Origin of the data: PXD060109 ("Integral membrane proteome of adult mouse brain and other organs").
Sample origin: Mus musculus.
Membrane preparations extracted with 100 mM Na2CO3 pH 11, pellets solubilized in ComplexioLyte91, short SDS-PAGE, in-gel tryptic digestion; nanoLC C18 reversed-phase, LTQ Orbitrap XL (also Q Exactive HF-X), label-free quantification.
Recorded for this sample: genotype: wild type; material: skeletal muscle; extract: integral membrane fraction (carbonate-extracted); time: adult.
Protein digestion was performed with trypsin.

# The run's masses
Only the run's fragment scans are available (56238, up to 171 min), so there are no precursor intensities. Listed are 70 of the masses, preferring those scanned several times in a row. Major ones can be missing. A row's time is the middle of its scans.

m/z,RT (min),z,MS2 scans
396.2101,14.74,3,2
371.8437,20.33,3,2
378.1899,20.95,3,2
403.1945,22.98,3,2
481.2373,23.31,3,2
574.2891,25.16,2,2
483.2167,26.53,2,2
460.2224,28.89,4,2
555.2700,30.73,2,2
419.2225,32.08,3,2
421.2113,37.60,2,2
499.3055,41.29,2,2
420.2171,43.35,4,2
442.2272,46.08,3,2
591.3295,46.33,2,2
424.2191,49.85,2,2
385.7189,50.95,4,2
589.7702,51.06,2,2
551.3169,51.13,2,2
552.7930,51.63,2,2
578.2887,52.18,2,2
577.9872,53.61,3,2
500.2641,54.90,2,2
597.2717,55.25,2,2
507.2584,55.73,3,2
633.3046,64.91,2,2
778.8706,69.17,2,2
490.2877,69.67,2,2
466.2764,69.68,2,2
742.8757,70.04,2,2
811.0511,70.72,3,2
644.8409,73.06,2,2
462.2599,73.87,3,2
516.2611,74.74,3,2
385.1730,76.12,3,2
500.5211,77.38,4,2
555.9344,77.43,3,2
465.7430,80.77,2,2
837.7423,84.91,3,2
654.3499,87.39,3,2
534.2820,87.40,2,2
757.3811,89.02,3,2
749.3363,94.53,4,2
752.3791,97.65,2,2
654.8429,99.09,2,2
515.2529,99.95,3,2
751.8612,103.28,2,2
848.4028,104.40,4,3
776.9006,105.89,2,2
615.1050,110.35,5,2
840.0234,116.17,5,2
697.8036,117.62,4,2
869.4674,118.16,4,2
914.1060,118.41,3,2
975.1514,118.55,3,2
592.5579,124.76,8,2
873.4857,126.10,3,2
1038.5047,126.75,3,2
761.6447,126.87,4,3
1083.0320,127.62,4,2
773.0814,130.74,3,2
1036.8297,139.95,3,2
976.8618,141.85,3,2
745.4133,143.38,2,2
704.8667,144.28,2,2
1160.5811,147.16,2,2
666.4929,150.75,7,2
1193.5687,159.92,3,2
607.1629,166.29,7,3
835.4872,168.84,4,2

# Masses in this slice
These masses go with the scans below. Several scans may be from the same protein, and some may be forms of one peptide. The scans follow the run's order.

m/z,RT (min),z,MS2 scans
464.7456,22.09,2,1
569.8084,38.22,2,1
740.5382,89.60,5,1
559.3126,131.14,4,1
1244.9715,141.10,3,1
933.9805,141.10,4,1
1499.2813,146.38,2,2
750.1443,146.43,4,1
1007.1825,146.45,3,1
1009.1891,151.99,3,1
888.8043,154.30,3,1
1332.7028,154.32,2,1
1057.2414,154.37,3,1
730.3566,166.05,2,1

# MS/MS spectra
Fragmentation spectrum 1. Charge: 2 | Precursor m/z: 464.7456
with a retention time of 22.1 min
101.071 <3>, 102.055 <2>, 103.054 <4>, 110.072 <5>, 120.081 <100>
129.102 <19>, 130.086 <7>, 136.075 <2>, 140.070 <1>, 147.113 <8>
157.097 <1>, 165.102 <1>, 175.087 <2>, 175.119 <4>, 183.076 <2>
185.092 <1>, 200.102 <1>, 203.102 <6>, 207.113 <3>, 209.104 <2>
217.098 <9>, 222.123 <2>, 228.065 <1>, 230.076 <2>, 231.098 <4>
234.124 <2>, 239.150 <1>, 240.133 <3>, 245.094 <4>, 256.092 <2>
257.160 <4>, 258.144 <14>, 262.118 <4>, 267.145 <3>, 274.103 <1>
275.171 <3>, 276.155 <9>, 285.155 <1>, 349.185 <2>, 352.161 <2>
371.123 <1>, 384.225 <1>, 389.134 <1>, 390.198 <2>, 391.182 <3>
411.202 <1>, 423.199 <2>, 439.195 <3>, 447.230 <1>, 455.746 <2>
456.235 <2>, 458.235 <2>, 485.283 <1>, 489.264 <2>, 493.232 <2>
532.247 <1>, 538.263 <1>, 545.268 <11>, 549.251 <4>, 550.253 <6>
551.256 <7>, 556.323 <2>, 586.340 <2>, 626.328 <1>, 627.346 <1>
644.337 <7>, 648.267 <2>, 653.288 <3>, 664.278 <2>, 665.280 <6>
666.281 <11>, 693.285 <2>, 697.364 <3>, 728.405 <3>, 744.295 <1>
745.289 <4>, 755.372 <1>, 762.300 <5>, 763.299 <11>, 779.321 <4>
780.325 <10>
Rank 1: K(fo)QVSGPER
How sure: 30%
Alternatives: (fo)-KQVSGPER 30%
The peaks do not settle the modification site.
Source protein: Alpha-crystallin B chain (Cryab, P23927), if the peptide is right
Peak labels (first sequence): 101.071 immonium Q, 102.055 immonium E, 129.102 a1, 175.119 y1, 257.160 a2, 267.145 b2-18, 285.155 b2, 384.225 b3, 455.746 parent-18(2+), 456.235 parent-17(2+), 458.235 y4, 545.268 y5, 626.328 y6-18, 644.337 y6, 755.372 y7-17

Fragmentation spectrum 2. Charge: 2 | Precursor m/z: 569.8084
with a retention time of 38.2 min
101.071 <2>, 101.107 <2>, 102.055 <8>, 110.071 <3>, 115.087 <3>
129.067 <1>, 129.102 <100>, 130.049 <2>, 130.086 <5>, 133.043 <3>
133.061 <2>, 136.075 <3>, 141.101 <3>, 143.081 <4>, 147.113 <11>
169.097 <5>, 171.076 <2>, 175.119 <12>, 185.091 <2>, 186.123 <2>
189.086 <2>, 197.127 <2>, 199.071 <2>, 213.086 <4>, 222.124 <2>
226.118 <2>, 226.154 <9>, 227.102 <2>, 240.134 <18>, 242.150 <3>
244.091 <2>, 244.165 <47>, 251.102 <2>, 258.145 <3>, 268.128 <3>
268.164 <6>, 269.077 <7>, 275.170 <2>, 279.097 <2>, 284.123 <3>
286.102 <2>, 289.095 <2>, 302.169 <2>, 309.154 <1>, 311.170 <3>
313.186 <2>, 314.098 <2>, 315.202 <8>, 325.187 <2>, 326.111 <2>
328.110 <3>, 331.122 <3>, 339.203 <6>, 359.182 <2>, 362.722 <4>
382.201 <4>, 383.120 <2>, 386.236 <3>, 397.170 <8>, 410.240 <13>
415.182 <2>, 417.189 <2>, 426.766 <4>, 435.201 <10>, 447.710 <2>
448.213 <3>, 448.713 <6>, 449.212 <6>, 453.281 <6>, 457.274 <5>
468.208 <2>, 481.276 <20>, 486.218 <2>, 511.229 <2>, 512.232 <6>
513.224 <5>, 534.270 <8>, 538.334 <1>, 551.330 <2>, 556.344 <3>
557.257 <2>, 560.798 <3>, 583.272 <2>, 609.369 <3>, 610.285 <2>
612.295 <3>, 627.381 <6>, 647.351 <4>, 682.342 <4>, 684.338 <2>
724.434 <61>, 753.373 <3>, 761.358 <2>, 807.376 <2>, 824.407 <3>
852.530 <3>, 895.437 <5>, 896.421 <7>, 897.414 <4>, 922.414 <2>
Rank 1: (fo)-EEKPAVAAAPK
How sure: 75%
Source protein: Alpha-crystallin B chain (Cryab, P23927), if the peptide is right
Peak labels: 101.107 immonium K, 102.055 immonium E, 129.102 y1-18, 130.049 a1, 130.086 y1-17, 147.113 y1, 226.154 y2-18, 240.134 AAP internal, 242.150 AVA internal, 244.165 y2, 268.164 PAV internal, 269.077 b2-18, 311.170 AAAP internal, 313.186 AVAA internal, 315.202 y3, 339.203 PAVA internal, 362.722 y8(2+), 386.236 y4, 397.170 b3-18, 410.240 PAVAA internal, 415.182 b3, 426.766 y9(2+), 457.274 y5, 481.276 PAVAAA internal, 512.232 b4, 556.344 y6, 560.798 parent-18(2+), 583.272 b5, 627.381 y7, 682.342 b6, 724.434 y8, 753.373 b7, 807.376 b8-17, 824.407 b8, 852.530 y9, 895.437 b9

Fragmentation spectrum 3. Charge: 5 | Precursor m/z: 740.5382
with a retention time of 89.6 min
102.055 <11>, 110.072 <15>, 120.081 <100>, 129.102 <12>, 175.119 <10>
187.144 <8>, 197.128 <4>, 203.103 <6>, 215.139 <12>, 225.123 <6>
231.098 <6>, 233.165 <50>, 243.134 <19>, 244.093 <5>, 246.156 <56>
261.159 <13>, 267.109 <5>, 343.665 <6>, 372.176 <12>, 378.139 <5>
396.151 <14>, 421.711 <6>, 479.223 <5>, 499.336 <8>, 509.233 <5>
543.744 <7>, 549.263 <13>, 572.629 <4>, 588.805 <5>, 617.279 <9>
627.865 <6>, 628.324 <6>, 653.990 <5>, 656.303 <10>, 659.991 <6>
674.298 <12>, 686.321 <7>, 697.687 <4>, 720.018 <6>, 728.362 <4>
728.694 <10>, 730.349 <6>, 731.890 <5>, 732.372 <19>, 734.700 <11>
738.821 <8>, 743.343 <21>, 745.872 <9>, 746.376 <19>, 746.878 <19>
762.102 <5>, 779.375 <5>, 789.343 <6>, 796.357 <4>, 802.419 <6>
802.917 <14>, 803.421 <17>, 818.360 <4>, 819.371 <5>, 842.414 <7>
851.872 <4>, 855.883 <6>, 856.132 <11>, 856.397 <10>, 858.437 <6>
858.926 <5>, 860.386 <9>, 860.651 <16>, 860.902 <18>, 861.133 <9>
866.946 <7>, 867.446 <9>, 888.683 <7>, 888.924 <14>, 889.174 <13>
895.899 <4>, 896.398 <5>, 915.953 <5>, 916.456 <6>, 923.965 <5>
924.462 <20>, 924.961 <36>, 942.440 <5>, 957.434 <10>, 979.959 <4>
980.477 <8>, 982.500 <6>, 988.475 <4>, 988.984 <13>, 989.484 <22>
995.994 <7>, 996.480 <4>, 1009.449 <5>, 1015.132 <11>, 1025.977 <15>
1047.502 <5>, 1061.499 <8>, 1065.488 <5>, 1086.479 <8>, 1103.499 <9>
Rank 1: FLEEHPGGEEVLREQAGGDATENFEDVGHSTDAR
How sure: 90%
Source protein: Cytochrome b5 (Cyb5a, P56395)
Peak labels: 102.055 immonium E, 110.072 immonium H, 120.081 immonium F, 175.119 y1, 203.103 TE-28 internal, 215.139 LE-28 internal, 225.123 LE-18 internal, 231.098 TE internal, 233.165 a2, 243.134 LE internal, 244.093 EN internal, 246.156 y2, 261.159 b2, 267.109 EH internal, 343.665 y6(2+), 372.176 y7(2+), 378.139 EEH-18 internal, 396.151 EEH internal, 421.711 y8(2+), 479.223 y9(2+), 509.233 LEEH internal, 543.744 y10(2+), 549.263 y5, 617.279 y11(2+), 656.303 b5, 674.298 y12(2+), 686.321 y6, 738.821 y13(2+), 743.343 y7, 789.343 y14(2+), 842.414 y8, 957.434 y9, 1015.132 y29(3+), 1025.977 b19(2+), 1061.499 b20(2+), 1086.479 y10, 1103.499 b21-17(2+)

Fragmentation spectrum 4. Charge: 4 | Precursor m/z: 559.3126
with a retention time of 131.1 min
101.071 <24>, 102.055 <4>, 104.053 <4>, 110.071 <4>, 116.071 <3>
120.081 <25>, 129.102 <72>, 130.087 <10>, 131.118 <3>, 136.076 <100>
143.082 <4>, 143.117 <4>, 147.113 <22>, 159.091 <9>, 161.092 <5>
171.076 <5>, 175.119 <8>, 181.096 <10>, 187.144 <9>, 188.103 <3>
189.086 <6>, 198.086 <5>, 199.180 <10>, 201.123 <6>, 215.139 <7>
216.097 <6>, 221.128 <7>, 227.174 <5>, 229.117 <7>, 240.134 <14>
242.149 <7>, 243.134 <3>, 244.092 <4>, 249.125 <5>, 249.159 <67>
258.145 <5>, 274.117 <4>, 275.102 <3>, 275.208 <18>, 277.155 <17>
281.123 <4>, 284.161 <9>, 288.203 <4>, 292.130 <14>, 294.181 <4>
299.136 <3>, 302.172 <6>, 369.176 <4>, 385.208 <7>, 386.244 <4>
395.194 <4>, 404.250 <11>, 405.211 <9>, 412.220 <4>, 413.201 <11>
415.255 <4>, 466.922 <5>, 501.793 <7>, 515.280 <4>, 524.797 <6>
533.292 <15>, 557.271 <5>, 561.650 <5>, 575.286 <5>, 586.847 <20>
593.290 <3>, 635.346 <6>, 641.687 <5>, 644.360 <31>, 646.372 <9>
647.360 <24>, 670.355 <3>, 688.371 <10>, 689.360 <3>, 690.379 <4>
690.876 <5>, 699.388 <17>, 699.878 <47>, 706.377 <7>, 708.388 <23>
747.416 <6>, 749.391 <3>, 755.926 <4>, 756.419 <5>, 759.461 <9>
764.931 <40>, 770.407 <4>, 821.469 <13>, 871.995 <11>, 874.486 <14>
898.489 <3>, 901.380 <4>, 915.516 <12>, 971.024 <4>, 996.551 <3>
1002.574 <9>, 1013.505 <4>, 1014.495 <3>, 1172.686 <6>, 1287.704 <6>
Rank 1: LYQSTLLQDGLKDLLEEKK
How sure: 99%
Source protein: Kelch-like protein 41 (Klhl41, A2AUC9)
Peak labels: 101.071 immonium Q, 102.055 immonium E, 129.102 y1-18, 130.087 y1-17, 136.076 immonium Y, 147.113 y1, 161.092 ST-28 internal, 171.076 ST-18 internal, 187.144 TL-28 internal, 188.103 QS-28 internal, 189.086 ST internal, 198.086 QS-18 internal, 199.180 LL-28 internal, 201.123 DL-28 internal, 215.139 TL internal, 216.097 QS internal, 227.174 LL internal, 229.117 DL internal, 242.149 LQ internal, 243.134 LE internal, 244.092 QD internal, 249.159 a2, 258.145 y4-18(2+), 275.208 y2, 277.155 b2, 284.161 STL-18 internal, 292.130 YQ internal, 302.172 STL internal, 386.244 y3-18, 404.250 y3, 405.211 b3, 415.255 STLL internal, 501.793 y8(2+), 515.280 y4-18, 533.292 y4, 575.286 b5-18, 586.847 y10(2+), 593.290 b5, 644.360 y11(2+), 646.372 y5, 688.371 b6-18, 699.388 y12-18(2+), 699.878 y12-17(2+), 706.377 b6, 708.388 y12(2+), 755.926 y13-18(2+), 756.419 y13-17(2+), 759.461 y6, 764.931 y13(2+), 821.469 y14(2+), 871.995 y15(2+), 874.486 y7, 915.516 y16(2+), 971.024 y17-17(2+), 1002.574 y8, 1172.686 y10, 1287.704 y11

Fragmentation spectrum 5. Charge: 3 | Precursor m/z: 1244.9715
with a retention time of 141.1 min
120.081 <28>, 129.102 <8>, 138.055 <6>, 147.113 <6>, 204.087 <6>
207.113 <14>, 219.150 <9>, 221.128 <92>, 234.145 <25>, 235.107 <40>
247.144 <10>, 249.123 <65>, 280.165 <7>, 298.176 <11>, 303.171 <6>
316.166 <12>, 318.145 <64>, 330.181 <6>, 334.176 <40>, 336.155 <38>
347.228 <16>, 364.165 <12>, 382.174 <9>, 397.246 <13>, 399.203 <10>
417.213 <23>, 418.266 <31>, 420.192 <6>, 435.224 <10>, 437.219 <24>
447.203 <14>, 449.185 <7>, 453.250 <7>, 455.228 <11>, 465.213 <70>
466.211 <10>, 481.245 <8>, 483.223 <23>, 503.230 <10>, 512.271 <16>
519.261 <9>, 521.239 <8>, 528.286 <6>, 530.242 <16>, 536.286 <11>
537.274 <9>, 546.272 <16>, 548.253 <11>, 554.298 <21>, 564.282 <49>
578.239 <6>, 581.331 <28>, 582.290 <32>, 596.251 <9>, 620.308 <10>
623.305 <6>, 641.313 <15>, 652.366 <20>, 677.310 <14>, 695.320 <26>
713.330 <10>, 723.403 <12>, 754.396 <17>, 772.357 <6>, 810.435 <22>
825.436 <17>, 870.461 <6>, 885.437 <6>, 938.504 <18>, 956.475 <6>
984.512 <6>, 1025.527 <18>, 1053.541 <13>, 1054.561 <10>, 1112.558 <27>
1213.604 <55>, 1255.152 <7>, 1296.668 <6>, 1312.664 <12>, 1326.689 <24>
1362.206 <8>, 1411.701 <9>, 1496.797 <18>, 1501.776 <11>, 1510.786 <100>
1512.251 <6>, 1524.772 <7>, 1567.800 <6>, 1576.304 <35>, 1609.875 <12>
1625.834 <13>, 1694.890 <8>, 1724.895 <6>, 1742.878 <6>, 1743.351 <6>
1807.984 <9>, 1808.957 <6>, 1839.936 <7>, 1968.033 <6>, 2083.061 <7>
Rank 1: TFSFVMPSLVDEIALDKDDLGLITSSQSAAYAISK
How sure: 99%
Source protein: Solute carrier family 37 (glucose-6-phosphate transporter), member 4 (Slc37a4, A0A1L1SUI3)
Peak labels: 120.081 immonium F, 129.102 y1-18, 147.113 y1, 207.113 FS-28 internal, 219.150 FV-28 internal, 221.128 a2, 234.145 y2, 235.107 FS internal, 247.144 FV internal, 249.123 b2, 280.165 PSL-18 internal, 298.176 PSL internal, 316.166 SFV-18 internal, 318.145 b3-18, 334.176 SFV internal, 336.155 b3, 347.228 y3, 364.165 FSF-18 internal, 382.174 FSF internal, 397.246 PSLV internal, 418.266 y4, 435.224 YAIS internal, 455.228 a4, 465.213 b4-18, 481.245 FSFV internal, 483.223 b4, 512.271 PSLVD internal, 554.298 a5, 564.282 b5-18, 581.331 y5, 582.290 b5, 641.313 PSLVDE internal, 652.366 y6, 695.320 b6-18, 713.330 b6, 723.403 y7, 810.435 y8, 938.504 y9, 984.512 y19(2+), 1025.527 y10, 1112.558 y11, 1213.604 y12, 1255.152 y24(2+), 1312.664 y25(2+), 1326.689 y13, 1362.206 y26(2+), 1496.797 y15, 1501.776 y29-18(2+), 1510.786 y29(2+), 1576.304 y30(2+), 1609.875 y16, 1625.834 y31(2+), 1724.895 y17, 1742.878 y33(2+), 1839.936 y18, 1968.033 y19, 2083.061 y20

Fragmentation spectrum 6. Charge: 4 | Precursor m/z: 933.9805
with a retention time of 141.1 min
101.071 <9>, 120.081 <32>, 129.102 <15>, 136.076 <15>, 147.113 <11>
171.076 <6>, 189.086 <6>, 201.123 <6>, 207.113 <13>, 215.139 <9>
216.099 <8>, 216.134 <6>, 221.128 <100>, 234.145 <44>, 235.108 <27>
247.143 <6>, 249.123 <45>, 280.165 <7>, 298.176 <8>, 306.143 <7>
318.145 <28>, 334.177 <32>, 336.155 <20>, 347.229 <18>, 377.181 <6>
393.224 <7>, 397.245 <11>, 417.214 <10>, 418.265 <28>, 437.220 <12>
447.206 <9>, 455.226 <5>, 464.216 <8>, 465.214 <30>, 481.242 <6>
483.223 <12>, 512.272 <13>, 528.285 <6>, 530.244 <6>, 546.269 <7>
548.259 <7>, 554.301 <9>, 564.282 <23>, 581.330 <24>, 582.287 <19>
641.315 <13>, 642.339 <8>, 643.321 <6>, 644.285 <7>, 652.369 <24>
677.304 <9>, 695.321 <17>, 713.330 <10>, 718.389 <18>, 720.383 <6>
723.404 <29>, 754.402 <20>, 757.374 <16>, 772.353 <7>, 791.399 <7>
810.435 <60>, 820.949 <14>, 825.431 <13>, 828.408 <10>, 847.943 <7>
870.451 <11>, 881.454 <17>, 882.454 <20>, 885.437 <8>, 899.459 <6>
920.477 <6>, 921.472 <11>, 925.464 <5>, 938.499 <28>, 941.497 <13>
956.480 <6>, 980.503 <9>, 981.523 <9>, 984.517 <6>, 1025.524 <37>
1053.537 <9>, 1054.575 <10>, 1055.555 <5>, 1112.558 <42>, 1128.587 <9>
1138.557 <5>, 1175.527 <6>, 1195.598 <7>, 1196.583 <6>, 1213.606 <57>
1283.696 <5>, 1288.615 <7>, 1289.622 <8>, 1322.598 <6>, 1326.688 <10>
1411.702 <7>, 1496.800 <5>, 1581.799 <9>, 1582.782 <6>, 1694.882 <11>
The same neutral mass as scan 5, in a different charge state and at about the same time. Recurring here: that scan's y8, y9, y10, y11, y12, y13, y15 and y19(2+).
Rank 1: TFSFVMPSLVDEIALDKDDLGLITSSQSAAYAISK
How sure: 99%
Source protein: Solute carrier family 37 (glucose-6-phosphate transporter), member 4 (Slc37a4, A0A1L1SUI3)
Peak labels: 101.071 immonium Q, 120.081 immonium F, 129.102 y1-18, 136.076 immonium Y, 147.113 y1, 171.076 TS-18 internal, 189.086 TS internal, 201.123 y4-17(2+), 207.113 FS-28 internal, 215.139 IT internal, 216.099 SQ internal, 216.134 y2-18, 221.128 a2, 234.145 y2, 235.108 FS internal, 247.143 FV internal, 249.123 b2, 280.165 PSL-18 internal, 298.176 PSL internal, 306.143 AAY internal, 318.145 b3-18, 334.177 SFV internal, 336.155 b3, 347.229 y3, 377.181 AAYA internal, 397.245 PSLV internal, 418.265 y4, 455.226 a4, 465.214 b4-18, 481.242 FSFV internal, 483.223 b4, 512.272 PSLVD internal, 554.301 a5, 564.282 b5-18, 581.330 y5, 582.287 b5, 641.315 PSLVDE internal, 652.369 y6, 695.321 b6-18, 713.330 b6, 723.404 y7, 810.435 y8, 920.477 y18(2+), 921.472 y9-17, 938.499 y9, 984.517 y19(2+), 1025.524 y10, 1112.558 y11, 1138.557 b21-18(2+), 1195.598 y12-18, 1196.583 y12-17, 1213.606 y12, 1326.688 y13, 1496.800 y15

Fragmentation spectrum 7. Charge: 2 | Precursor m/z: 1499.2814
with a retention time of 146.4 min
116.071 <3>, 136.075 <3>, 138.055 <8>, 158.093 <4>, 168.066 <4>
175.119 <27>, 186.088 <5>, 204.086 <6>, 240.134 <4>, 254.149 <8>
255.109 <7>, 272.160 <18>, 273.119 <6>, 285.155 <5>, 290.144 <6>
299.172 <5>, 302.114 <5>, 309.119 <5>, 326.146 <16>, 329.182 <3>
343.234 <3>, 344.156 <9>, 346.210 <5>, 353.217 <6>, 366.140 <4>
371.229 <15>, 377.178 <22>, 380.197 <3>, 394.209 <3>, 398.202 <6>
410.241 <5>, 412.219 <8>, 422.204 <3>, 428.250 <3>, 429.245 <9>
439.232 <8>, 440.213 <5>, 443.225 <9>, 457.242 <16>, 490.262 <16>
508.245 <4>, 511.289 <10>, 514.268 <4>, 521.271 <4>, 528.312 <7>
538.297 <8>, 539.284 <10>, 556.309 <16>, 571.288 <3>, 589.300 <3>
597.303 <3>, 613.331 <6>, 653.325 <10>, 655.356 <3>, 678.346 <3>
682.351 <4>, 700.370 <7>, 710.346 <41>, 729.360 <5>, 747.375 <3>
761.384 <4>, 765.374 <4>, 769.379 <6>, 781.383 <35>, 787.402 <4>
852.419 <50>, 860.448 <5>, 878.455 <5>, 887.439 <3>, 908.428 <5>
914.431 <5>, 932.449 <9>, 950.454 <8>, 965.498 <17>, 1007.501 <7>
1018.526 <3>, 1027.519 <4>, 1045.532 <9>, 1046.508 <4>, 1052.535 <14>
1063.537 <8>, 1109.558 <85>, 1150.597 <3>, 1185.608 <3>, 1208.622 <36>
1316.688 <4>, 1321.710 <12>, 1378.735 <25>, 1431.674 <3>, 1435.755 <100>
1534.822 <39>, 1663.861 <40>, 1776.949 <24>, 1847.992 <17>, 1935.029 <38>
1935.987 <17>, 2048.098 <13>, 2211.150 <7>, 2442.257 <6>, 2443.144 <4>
Rank 1: GQSALVGSSYISALEVGGLVGSIAAGYLSDR
How sure: 99%
Source protein: Solute carrier family 37 (glucose-6-phosphate transporter), member 4 (Slc37a4, A0A1L1SUI3)
Peak labels: 136.075 immonium Y, 158.093 a2, 175.119 y1, 186.088 b2, 254.149 SAL-18 internal, 255.109 b3-18, 272.160 SAL internal, 273.119 b3, 290.144 y2, 326.146 b4-18, 329.182 GSIA internal, 344.156 b4, 371.229 SALV internal, 377.178 y3, 429.245 a5, 439.232 b5-18, 440.213 b5-17, 457.242 b5, 490.262 y4, 528.312 a6, 538.297 b6-18, 539.284 b6-17, 556.309 b6, 613.331 b7, 653.325 y5, 682.351 b8-18, 700.370 b8, 710.346 y6, 769.379 b9-18, 781.383 y7, 787.402 b9, 852.419 y8, 932.449 b10-18, 950.454 b10, 965.498 y9, 1045.532 b11-18, 1046.508 b11-17, 1052.535 y10, 1063.537 b11, 1109.558 y11, 1208.622 y12, 1316.688 b14-18, 1321.710 y13, 1378.735 y14, 1435.755 y15, 1534.822 y16, 1663.861 y17, 1776.949 y18, 1847.992 y19, 1935.029 y20, 2048.098 y21, 2211.150 y22, 2442.257 y25

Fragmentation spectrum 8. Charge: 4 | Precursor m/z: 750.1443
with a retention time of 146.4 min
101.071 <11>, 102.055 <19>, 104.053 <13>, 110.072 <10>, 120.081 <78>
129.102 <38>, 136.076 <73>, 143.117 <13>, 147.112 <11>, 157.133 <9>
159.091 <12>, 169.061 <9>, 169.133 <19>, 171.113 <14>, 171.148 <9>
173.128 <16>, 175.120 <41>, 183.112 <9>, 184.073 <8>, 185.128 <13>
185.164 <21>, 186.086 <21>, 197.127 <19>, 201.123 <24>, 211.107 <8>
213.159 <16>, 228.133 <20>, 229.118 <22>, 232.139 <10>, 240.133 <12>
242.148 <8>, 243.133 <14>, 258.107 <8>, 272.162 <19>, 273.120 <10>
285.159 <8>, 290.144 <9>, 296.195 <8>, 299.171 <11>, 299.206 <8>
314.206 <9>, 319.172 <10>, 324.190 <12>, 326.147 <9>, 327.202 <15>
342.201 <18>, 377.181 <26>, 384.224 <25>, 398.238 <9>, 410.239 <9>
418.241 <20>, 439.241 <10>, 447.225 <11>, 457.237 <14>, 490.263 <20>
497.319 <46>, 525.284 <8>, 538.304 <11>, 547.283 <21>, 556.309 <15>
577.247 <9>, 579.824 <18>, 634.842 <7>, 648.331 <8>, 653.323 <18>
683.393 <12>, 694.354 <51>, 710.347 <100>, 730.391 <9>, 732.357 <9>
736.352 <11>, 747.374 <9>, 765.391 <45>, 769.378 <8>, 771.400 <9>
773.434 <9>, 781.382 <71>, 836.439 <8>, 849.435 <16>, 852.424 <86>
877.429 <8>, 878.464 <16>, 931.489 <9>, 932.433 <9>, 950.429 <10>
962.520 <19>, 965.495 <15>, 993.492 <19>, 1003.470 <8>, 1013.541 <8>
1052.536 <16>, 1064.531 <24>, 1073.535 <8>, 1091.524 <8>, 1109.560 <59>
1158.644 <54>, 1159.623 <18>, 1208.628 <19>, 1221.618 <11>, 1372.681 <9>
Same neutral mass as scan 7, at another charge and at about the same time. The peaks in common include scan 7's y5, y6, y7, y8, y9, y10, y11 and y12.
Rank 1: GQSALVGSSYISALEVGGLVGSIAAGYLSDR
How sure: 99%
Source protein: Solute carrier family 37 (glucose-6-phosphate transporter), member 4 (Slc37a4, A0A1L1SUI3)
Peak labels: 101.071 immonium Q, 102.055 immonium E, 136.076 immonium Y, 169.061 b2-17, 175.120 y1, 186.086 b2, 228.133 GGL internal, 272.162 SAL internal, 273.120 b3, 290.144 y2, 324.190 LEV-18 internal, 326.147 b4-18, 327.202 VGGL internal, 342.201 LEV internal, 377.181 y3, 457.237 b5, 490.263 y4, 538.304 b6-18, 556.309 b6, 653.323 y5, 710.347 y6, 769.378 b9-18, 781.382 y7, 852.424 y8, 932.433 b10-18, 965.495 y9, 1052.536 y10, 1109.560 y11, 1208.628 y12, 1221.618 b13

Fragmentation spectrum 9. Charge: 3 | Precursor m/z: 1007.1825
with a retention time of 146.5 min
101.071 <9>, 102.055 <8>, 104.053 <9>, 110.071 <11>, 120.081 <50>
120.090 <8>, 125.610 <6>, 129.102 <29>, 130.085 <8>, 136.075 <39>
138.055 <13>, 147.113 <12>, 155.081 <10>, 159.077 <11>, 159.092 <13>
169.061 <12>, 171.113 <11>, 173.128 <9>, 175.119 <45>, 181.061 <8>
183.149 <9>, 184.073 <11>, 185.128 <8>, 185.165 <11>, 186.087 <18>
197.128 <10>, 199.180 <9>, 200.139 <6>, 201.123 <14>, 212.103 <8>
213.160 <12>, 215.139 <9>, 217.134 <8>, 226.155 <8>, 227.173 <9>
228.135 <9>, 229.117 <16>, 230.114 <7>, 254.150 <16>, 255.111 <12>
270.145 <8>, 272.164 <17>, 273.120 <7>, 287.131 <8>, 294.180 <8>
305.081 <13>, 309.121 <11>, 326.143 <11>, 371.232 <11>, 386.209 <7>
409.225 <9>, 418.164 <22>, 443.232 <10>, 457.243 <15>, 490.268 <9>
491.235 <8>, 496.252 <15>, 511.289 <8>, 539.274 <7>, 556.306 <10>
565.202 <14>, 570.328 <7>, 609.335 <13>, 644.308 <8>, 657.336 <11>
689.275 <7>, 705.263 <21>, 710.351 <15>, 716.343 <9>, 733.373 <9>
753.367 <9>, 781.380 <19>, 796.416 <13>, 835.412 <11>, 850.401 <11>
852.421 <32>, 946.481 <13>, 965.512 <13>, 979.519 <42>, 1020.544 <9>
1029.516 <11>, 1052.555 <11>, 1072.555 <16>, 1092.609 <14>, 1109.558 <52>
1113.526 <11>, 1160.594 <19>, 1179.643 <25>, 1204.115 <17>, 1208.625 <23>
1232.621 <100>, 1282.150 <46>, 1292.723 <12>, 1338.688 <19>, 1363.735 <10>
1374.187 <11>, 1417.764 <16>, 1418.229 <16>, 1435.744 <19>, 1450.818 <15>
Compared with scan 7, the neutral mass is about 21.98 Da heavier. Shared peaks include that scan's y6, y7, y8, y9, y10, y11, y12 and y15.
Rank 1: GQSALVGSSYISALEVGGLVGSIAAGYLSDR with a sodium ion in place of a proton (+21.982 Da); the site is not settled
How sure: 90%
Source protein: Solute carrier family 37 (glucose-6-phosphate transporter), member 4 (Slc37a4, A0A1L1SUI3)
Peak labels: 101.071 immonium Q, 136.075 immonium Y, 169.061 b2-17, 175.119 y1, 186.087 b2, 228.135 GGL internal, 255.111 b3-18, 273.120 b3, 326.143 b4-18, 371.232 SALV internal, 457.243 b5, 490.268 y4, 539.274 b6-17, 556.306 b6, 710.351 y6, 781.380 y7, 852.421 y8, 965.512 y9, 1052.555 y10, 1109.558 y11, 1160.594 y23(2+), 1204.115 y24(2+), 1208.625 y12, 1232.621 y25(2+), 1282.150 y26(2+), 1338.688 y27(2+), 1417.764 y15-18, 1435.744 y15

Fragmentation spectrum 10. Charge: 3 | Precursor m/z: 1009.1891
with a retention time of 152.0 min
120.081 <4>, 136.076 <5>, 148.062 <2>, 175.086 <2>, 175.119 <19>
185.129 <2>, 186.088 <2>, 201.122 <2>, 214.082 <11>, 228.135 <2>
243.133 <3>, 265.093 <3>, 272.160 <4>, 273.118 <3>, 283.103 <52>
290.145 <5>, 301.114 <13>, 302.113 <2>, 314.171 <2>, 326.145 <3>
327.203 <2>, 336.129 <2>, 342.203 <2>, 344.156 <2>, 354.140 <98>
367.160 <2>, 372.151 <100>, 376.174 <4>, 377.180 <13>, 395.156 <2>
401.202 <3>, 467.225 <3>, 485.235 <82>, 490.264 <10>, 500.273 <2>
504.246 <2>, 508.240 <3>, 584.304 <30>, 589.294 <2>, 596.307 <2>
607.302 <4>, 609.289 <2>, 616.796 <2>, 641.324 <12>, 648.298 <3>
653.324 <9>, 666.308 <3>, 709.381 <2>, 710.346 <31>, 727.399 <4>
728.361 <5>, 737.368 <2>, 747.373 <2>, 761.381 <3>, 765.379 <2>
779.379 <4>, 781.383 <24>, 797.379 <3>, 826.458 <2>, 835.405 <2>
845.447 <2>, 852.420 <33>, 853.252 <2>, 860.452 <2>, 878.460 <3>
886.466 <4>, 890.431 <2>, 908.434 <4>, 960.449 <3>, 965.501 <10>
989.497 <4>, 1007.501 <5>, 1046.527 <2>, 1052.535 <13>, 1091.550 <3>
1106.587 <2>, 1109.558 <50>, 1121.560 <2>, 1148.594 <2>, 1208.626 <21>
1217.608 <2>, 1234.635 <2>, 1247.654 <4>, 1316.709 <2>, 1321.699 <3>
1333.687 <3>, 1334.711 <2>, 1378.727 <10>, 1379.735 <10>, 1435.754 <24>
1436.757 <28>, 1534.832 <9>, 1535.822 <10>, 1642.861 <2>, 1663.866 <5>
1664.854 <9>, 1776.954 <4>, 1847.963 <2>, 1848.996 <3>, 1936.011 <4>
Against scan 7, the neutral mass is about 28.00 Da heavier. Recurring here: that scan's y11, y12, y13, y14, y15, y16, y17 and y18. Moved by the same mass: scan 7's b2 to 214.082, b3 to 301.114, b4 to 372.151, b5 to 485.235, b6 to 584.304.
Rank 1: (fo)-GQSALVGSSYISALEVGGLVGSIAAGYLSDR
How sure: 90%
Source protein: Solute carrier family 37 (glucose-6-phosphate transporter), member 4 (Slc37a4, A0A1L1SUI3)
Peak labels: 136.076 immonium Y, 175.119 y1, 185.129 AL internal, 186.088 a2, 201.122 IS internal, 214.082 b2, 228.135 GGL internal, 243.133 LE internal, 272.160 SAL internal, 273.118 a3, 283.103 b3-18, 290.145 y2, 301.114 b3, 314.171 ALE internal, 327.203 VGGL internal, 342.203 LEV internal, 344.156 a4, 354.140 b4-18, 372.151 b4, 377.180 y3, 395.156 GSSY internal, 401.202 SALE internal, 467.225 b5-18, 485.235 b5, 490.264 y4, 584.304 b6, 596.307 y12-17(2+), 641.324 b7, 653.324 y5, 709.381 y15-18(2+), 710.346 y6, 728.361 b8, 781.383 y7, 797.379 b9-18, 852.420 y8, 960.449 b10-18, 965.501 y9, 1052.535 y10, 1109.558 y11, 1208.626 y12, 1321.699 y13, 1378.727 y14, 1379.735 y14+i, 1435.754 y15, 1436.757 y15+i, 1534.832 y16, 1535.822 y16+i, 1663.866 y17, 1776.954 y18

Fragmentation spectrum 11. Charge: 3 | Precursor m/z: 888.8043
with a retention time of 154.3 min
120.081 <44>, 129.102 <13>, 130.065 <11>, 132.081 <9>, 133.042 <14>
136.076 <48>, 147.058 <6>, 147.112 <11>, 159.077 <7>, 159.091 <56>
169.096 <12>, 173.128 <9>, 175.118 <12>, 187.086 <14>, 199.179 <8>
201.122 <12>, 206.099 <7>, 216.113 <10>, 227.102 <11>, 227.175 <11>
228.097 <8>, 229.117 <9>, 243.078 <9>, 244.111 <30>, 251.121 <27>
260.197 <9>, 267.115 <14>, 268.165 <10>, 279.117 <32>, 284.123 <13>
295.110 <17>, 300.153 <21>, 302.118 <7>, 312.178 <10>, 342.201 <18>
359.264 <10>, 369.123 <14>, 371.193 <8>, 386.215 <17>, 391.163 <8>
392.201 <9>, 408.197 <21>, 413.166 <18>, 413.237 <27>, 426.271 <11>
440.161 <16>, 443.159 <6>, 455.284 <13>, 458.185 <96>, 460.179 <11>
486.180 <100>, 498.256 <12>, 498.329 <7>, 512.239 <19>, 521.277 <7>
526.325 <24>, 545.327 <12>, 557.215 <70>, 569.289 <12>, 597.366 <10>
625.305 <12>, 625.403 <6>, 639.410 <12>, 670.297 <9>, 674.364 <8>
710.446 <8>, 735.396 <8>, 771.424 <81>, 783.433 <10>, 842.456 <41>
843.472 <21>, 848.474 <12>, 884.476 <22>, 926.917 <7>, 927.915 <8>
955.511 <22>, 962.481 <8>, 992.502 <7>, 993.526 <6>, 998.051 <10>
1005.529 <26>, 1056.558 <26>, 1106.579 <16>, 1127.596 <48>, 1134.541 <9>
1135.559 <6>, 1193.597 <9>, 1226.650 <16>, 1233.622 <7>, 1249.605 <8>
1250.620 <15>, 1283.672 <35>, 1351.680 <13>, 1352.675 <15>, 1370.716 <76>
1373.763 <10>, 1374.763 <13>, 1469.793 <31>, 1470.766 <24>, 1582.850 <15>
Rank 1: (pyro)-QMGWALADLLLVSGVATATTLAWHR
How sure: 99%
Source protein: Translocator protein (Tspo, P50637)
Peak labels: 159.091 immonium W, 175.118 y1, 243.078 b2, 300.153 LAD internal, 312.178 y2, 342.201 DLL internal, 371.193 ALAD internal, 413.237 LADL internal, 455.284 DLLL internal, 458.185 a4, 486.180 b4, 498.256 y3, 557.215 b5, 569.289 y4, 670.297 b6, 735.396 y14(2+), 783.433 y6, 848.474 y16(2+), 884.476 y7, 955.511 y8, 998.051 y19(2+), 1056.558 y9, 1127.596 y10, 1226.650 y11, 1283.672 y12, 1370.716 y13, 1469.793 y14, 1582.850 y15

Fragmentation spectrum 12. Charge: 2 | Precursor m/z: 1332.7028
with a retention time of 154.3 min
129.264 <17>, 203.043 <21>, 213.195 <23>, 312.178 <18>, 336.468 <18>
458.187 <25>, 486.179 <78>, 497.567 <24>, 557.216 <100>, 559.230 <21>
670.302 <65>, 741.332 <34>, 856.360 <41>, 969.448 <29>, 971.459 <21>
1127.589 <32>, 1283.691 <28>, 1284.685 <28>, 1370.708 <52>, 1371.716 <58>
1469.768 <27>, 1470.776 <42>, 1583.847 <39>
The same neutral mass as scan 11, at another charge and at about the same time. Recurring here: that scan's b4, b5, b6, y2, y10, y12, y13 and y14.
Rank 1: (pyro)-QMGWALADLLLVSGVATATTLAWHR
How sure: 90%
Source protein: Translocator protein (Tspo, P50637)
Peak labels: 312.178 y2, 458.187 a4, 486.179 b4, 557.216 b5, 670.302 b6, 741.332 b7, 856.360 b8, 969.448 b9, 1127.589 y10, 1283.691 y12, 1284.685 y12+i, 1370.708 y13, 1371.716 y13+i, 1469.768 y14, 1470.776 y14+i

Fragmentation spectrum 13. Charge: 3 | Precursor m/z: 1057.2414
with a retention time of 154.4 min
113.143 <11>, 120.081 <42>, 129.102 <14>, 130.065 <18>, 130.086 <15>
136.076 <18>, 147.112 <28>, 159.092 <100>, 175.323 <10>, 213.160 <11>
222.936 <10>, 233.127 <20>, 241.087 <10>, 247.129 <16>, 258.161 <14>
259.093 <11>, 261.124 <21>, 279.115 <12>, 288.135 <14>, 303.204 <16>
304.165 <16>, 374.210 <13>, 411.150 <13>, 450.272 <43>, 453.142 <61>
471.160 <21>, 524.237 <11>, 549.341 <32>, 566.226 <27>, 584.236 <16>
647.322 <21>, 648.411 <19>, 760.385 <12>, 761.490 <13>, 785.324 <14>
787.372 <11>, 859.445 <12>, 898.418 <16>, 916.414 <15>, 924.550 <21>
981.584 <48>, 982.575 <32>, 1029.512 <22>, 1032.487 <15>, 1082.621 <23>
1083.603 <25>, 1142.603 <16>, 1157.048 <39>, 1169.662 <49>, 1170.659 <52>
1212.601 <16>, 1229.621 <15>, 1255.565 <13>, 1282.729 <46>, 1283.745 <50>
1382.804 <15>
Rank 1: EESTLQDLLLSPYLWVLSTGYLVVFGVK
How sure: 99%
Source protein: Solute carrier family 37 (glucose-6-phosphate transporter), member 4 (Slc37a4, A0A1L1SUI3)
Peak labels: 120.081 immonium F, 129.102 y1-18, 130.086 y1-17, 136.076 immonium Y, 147.112 y1, 159.092 immonium W, 213.160 VL internal, 233.127 PY-28 internal, 241.087 b2-18, 259.093 b2, 261.124 PY internal, 303.204 y3, 304.165 VFG internal, 374.210 PYL internal, 450.272 y4, 549.341 y5, 648.411 y6, 761.490 y7, 785.324 b7-18, 898.418 b8-18, 916.414 b8, 924.550 y8, 981.584 y9, 1029.512 b9, 1082.621 y10, 1142.603 b10, 1169.662 y11, 1170.659 y11+i, 1212.601 b11-17, 1229.621 b11, 1282.729 y12

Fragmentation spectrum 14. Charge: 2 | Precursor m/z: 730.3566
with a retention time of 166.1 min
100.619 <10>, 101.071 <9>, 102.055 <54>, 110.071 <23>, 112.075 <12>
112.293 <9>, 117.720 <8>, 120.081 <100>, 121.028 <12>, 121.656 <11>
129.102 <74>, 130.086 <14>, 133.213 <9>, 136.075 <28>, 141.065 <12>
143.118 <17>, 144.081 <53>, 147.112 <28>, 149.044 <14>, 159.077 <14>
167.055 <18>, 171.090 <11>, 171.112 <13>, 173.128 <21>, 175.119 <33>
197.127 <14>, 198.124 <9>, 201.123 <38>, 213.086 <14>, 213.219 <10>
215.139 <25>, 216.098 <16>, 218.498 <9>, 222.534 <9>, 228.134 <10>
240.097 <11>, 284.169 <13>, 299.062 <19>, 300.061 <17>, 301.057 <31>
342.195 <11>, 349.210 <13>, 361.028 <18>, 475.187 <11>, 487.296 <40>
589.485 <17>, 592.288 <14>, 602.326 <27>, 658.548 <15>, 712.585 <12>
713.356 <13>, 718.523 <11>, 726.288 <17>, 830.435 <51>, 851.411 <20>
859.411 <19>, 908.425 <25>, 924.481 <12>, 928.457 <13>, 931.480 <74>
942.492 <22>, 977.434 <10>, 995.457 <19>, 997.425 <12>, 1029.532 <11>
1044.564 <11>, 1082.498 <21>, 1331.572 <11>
Rank 1: unknown

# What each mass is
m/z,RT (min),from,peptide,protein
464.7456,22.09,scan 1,K(fo)QVSGPER (only a guess),"Cryab, if the peptide is right"
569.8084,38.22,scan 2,(fo)-EEKPAVAAAPK (uncertain),"Cryab, if the peptide is right"
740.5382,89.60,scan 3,FLEEHPGGEEVLREQAGGDATENFEDVGHSTDAR,Cyb5a
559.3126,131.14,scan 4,LYQSTLLQDGLKDLLEEKK,Klhl41
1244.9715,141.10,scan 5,TFSFVMPSLVDEIALDKDDLGLITSSQSAAYAISK,Slc37a4
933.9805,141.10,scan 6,TFSFVMPSLVDEIALDKDDLGLITSSQSAAYAISK,Slc37a4
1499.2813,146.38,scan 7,GQSALVGSSYISALEVGGLVGSIAAGYLSDR,Slc37a4
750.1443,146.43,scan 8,GQSALVGSSYISALEVGGLVGSIAAGYLSDR,Slc37a4
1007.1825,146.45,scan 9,"GQSALVGSSYISALEVGGLVGSIAAGYLSDR plus a sodium ion in place of a proton (+21.982 Da), site not determined",Slc37a4
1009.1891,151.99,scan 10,(fo)-GQSALVGSSYISALEVGGLVGSIAAGYLSDR,Slc37a4
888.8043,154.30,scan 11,(pyro)-QMGWALADLLLVSGVATATTLAWHR,Tspo
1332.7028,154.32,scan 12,(pyro)-QMGWALADLLLVSGVATATTLAWHR,Tspo
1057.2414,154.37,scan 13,EESTLQDLLLSPYLWVLSTGYLVVFGVK,Slc37a4
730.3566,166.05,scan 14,no label,-

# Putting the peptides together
- Scans 5, 6, 7, 8, 9, 10 and 13: 3 peptides of Solute carrier family 37 (glucose-6-phosphate transporter), member 4 (Slc37a4, A0A1L1SUI3). These scans cover residues 30-64, 213-240 and 256-286 of its 450 residues.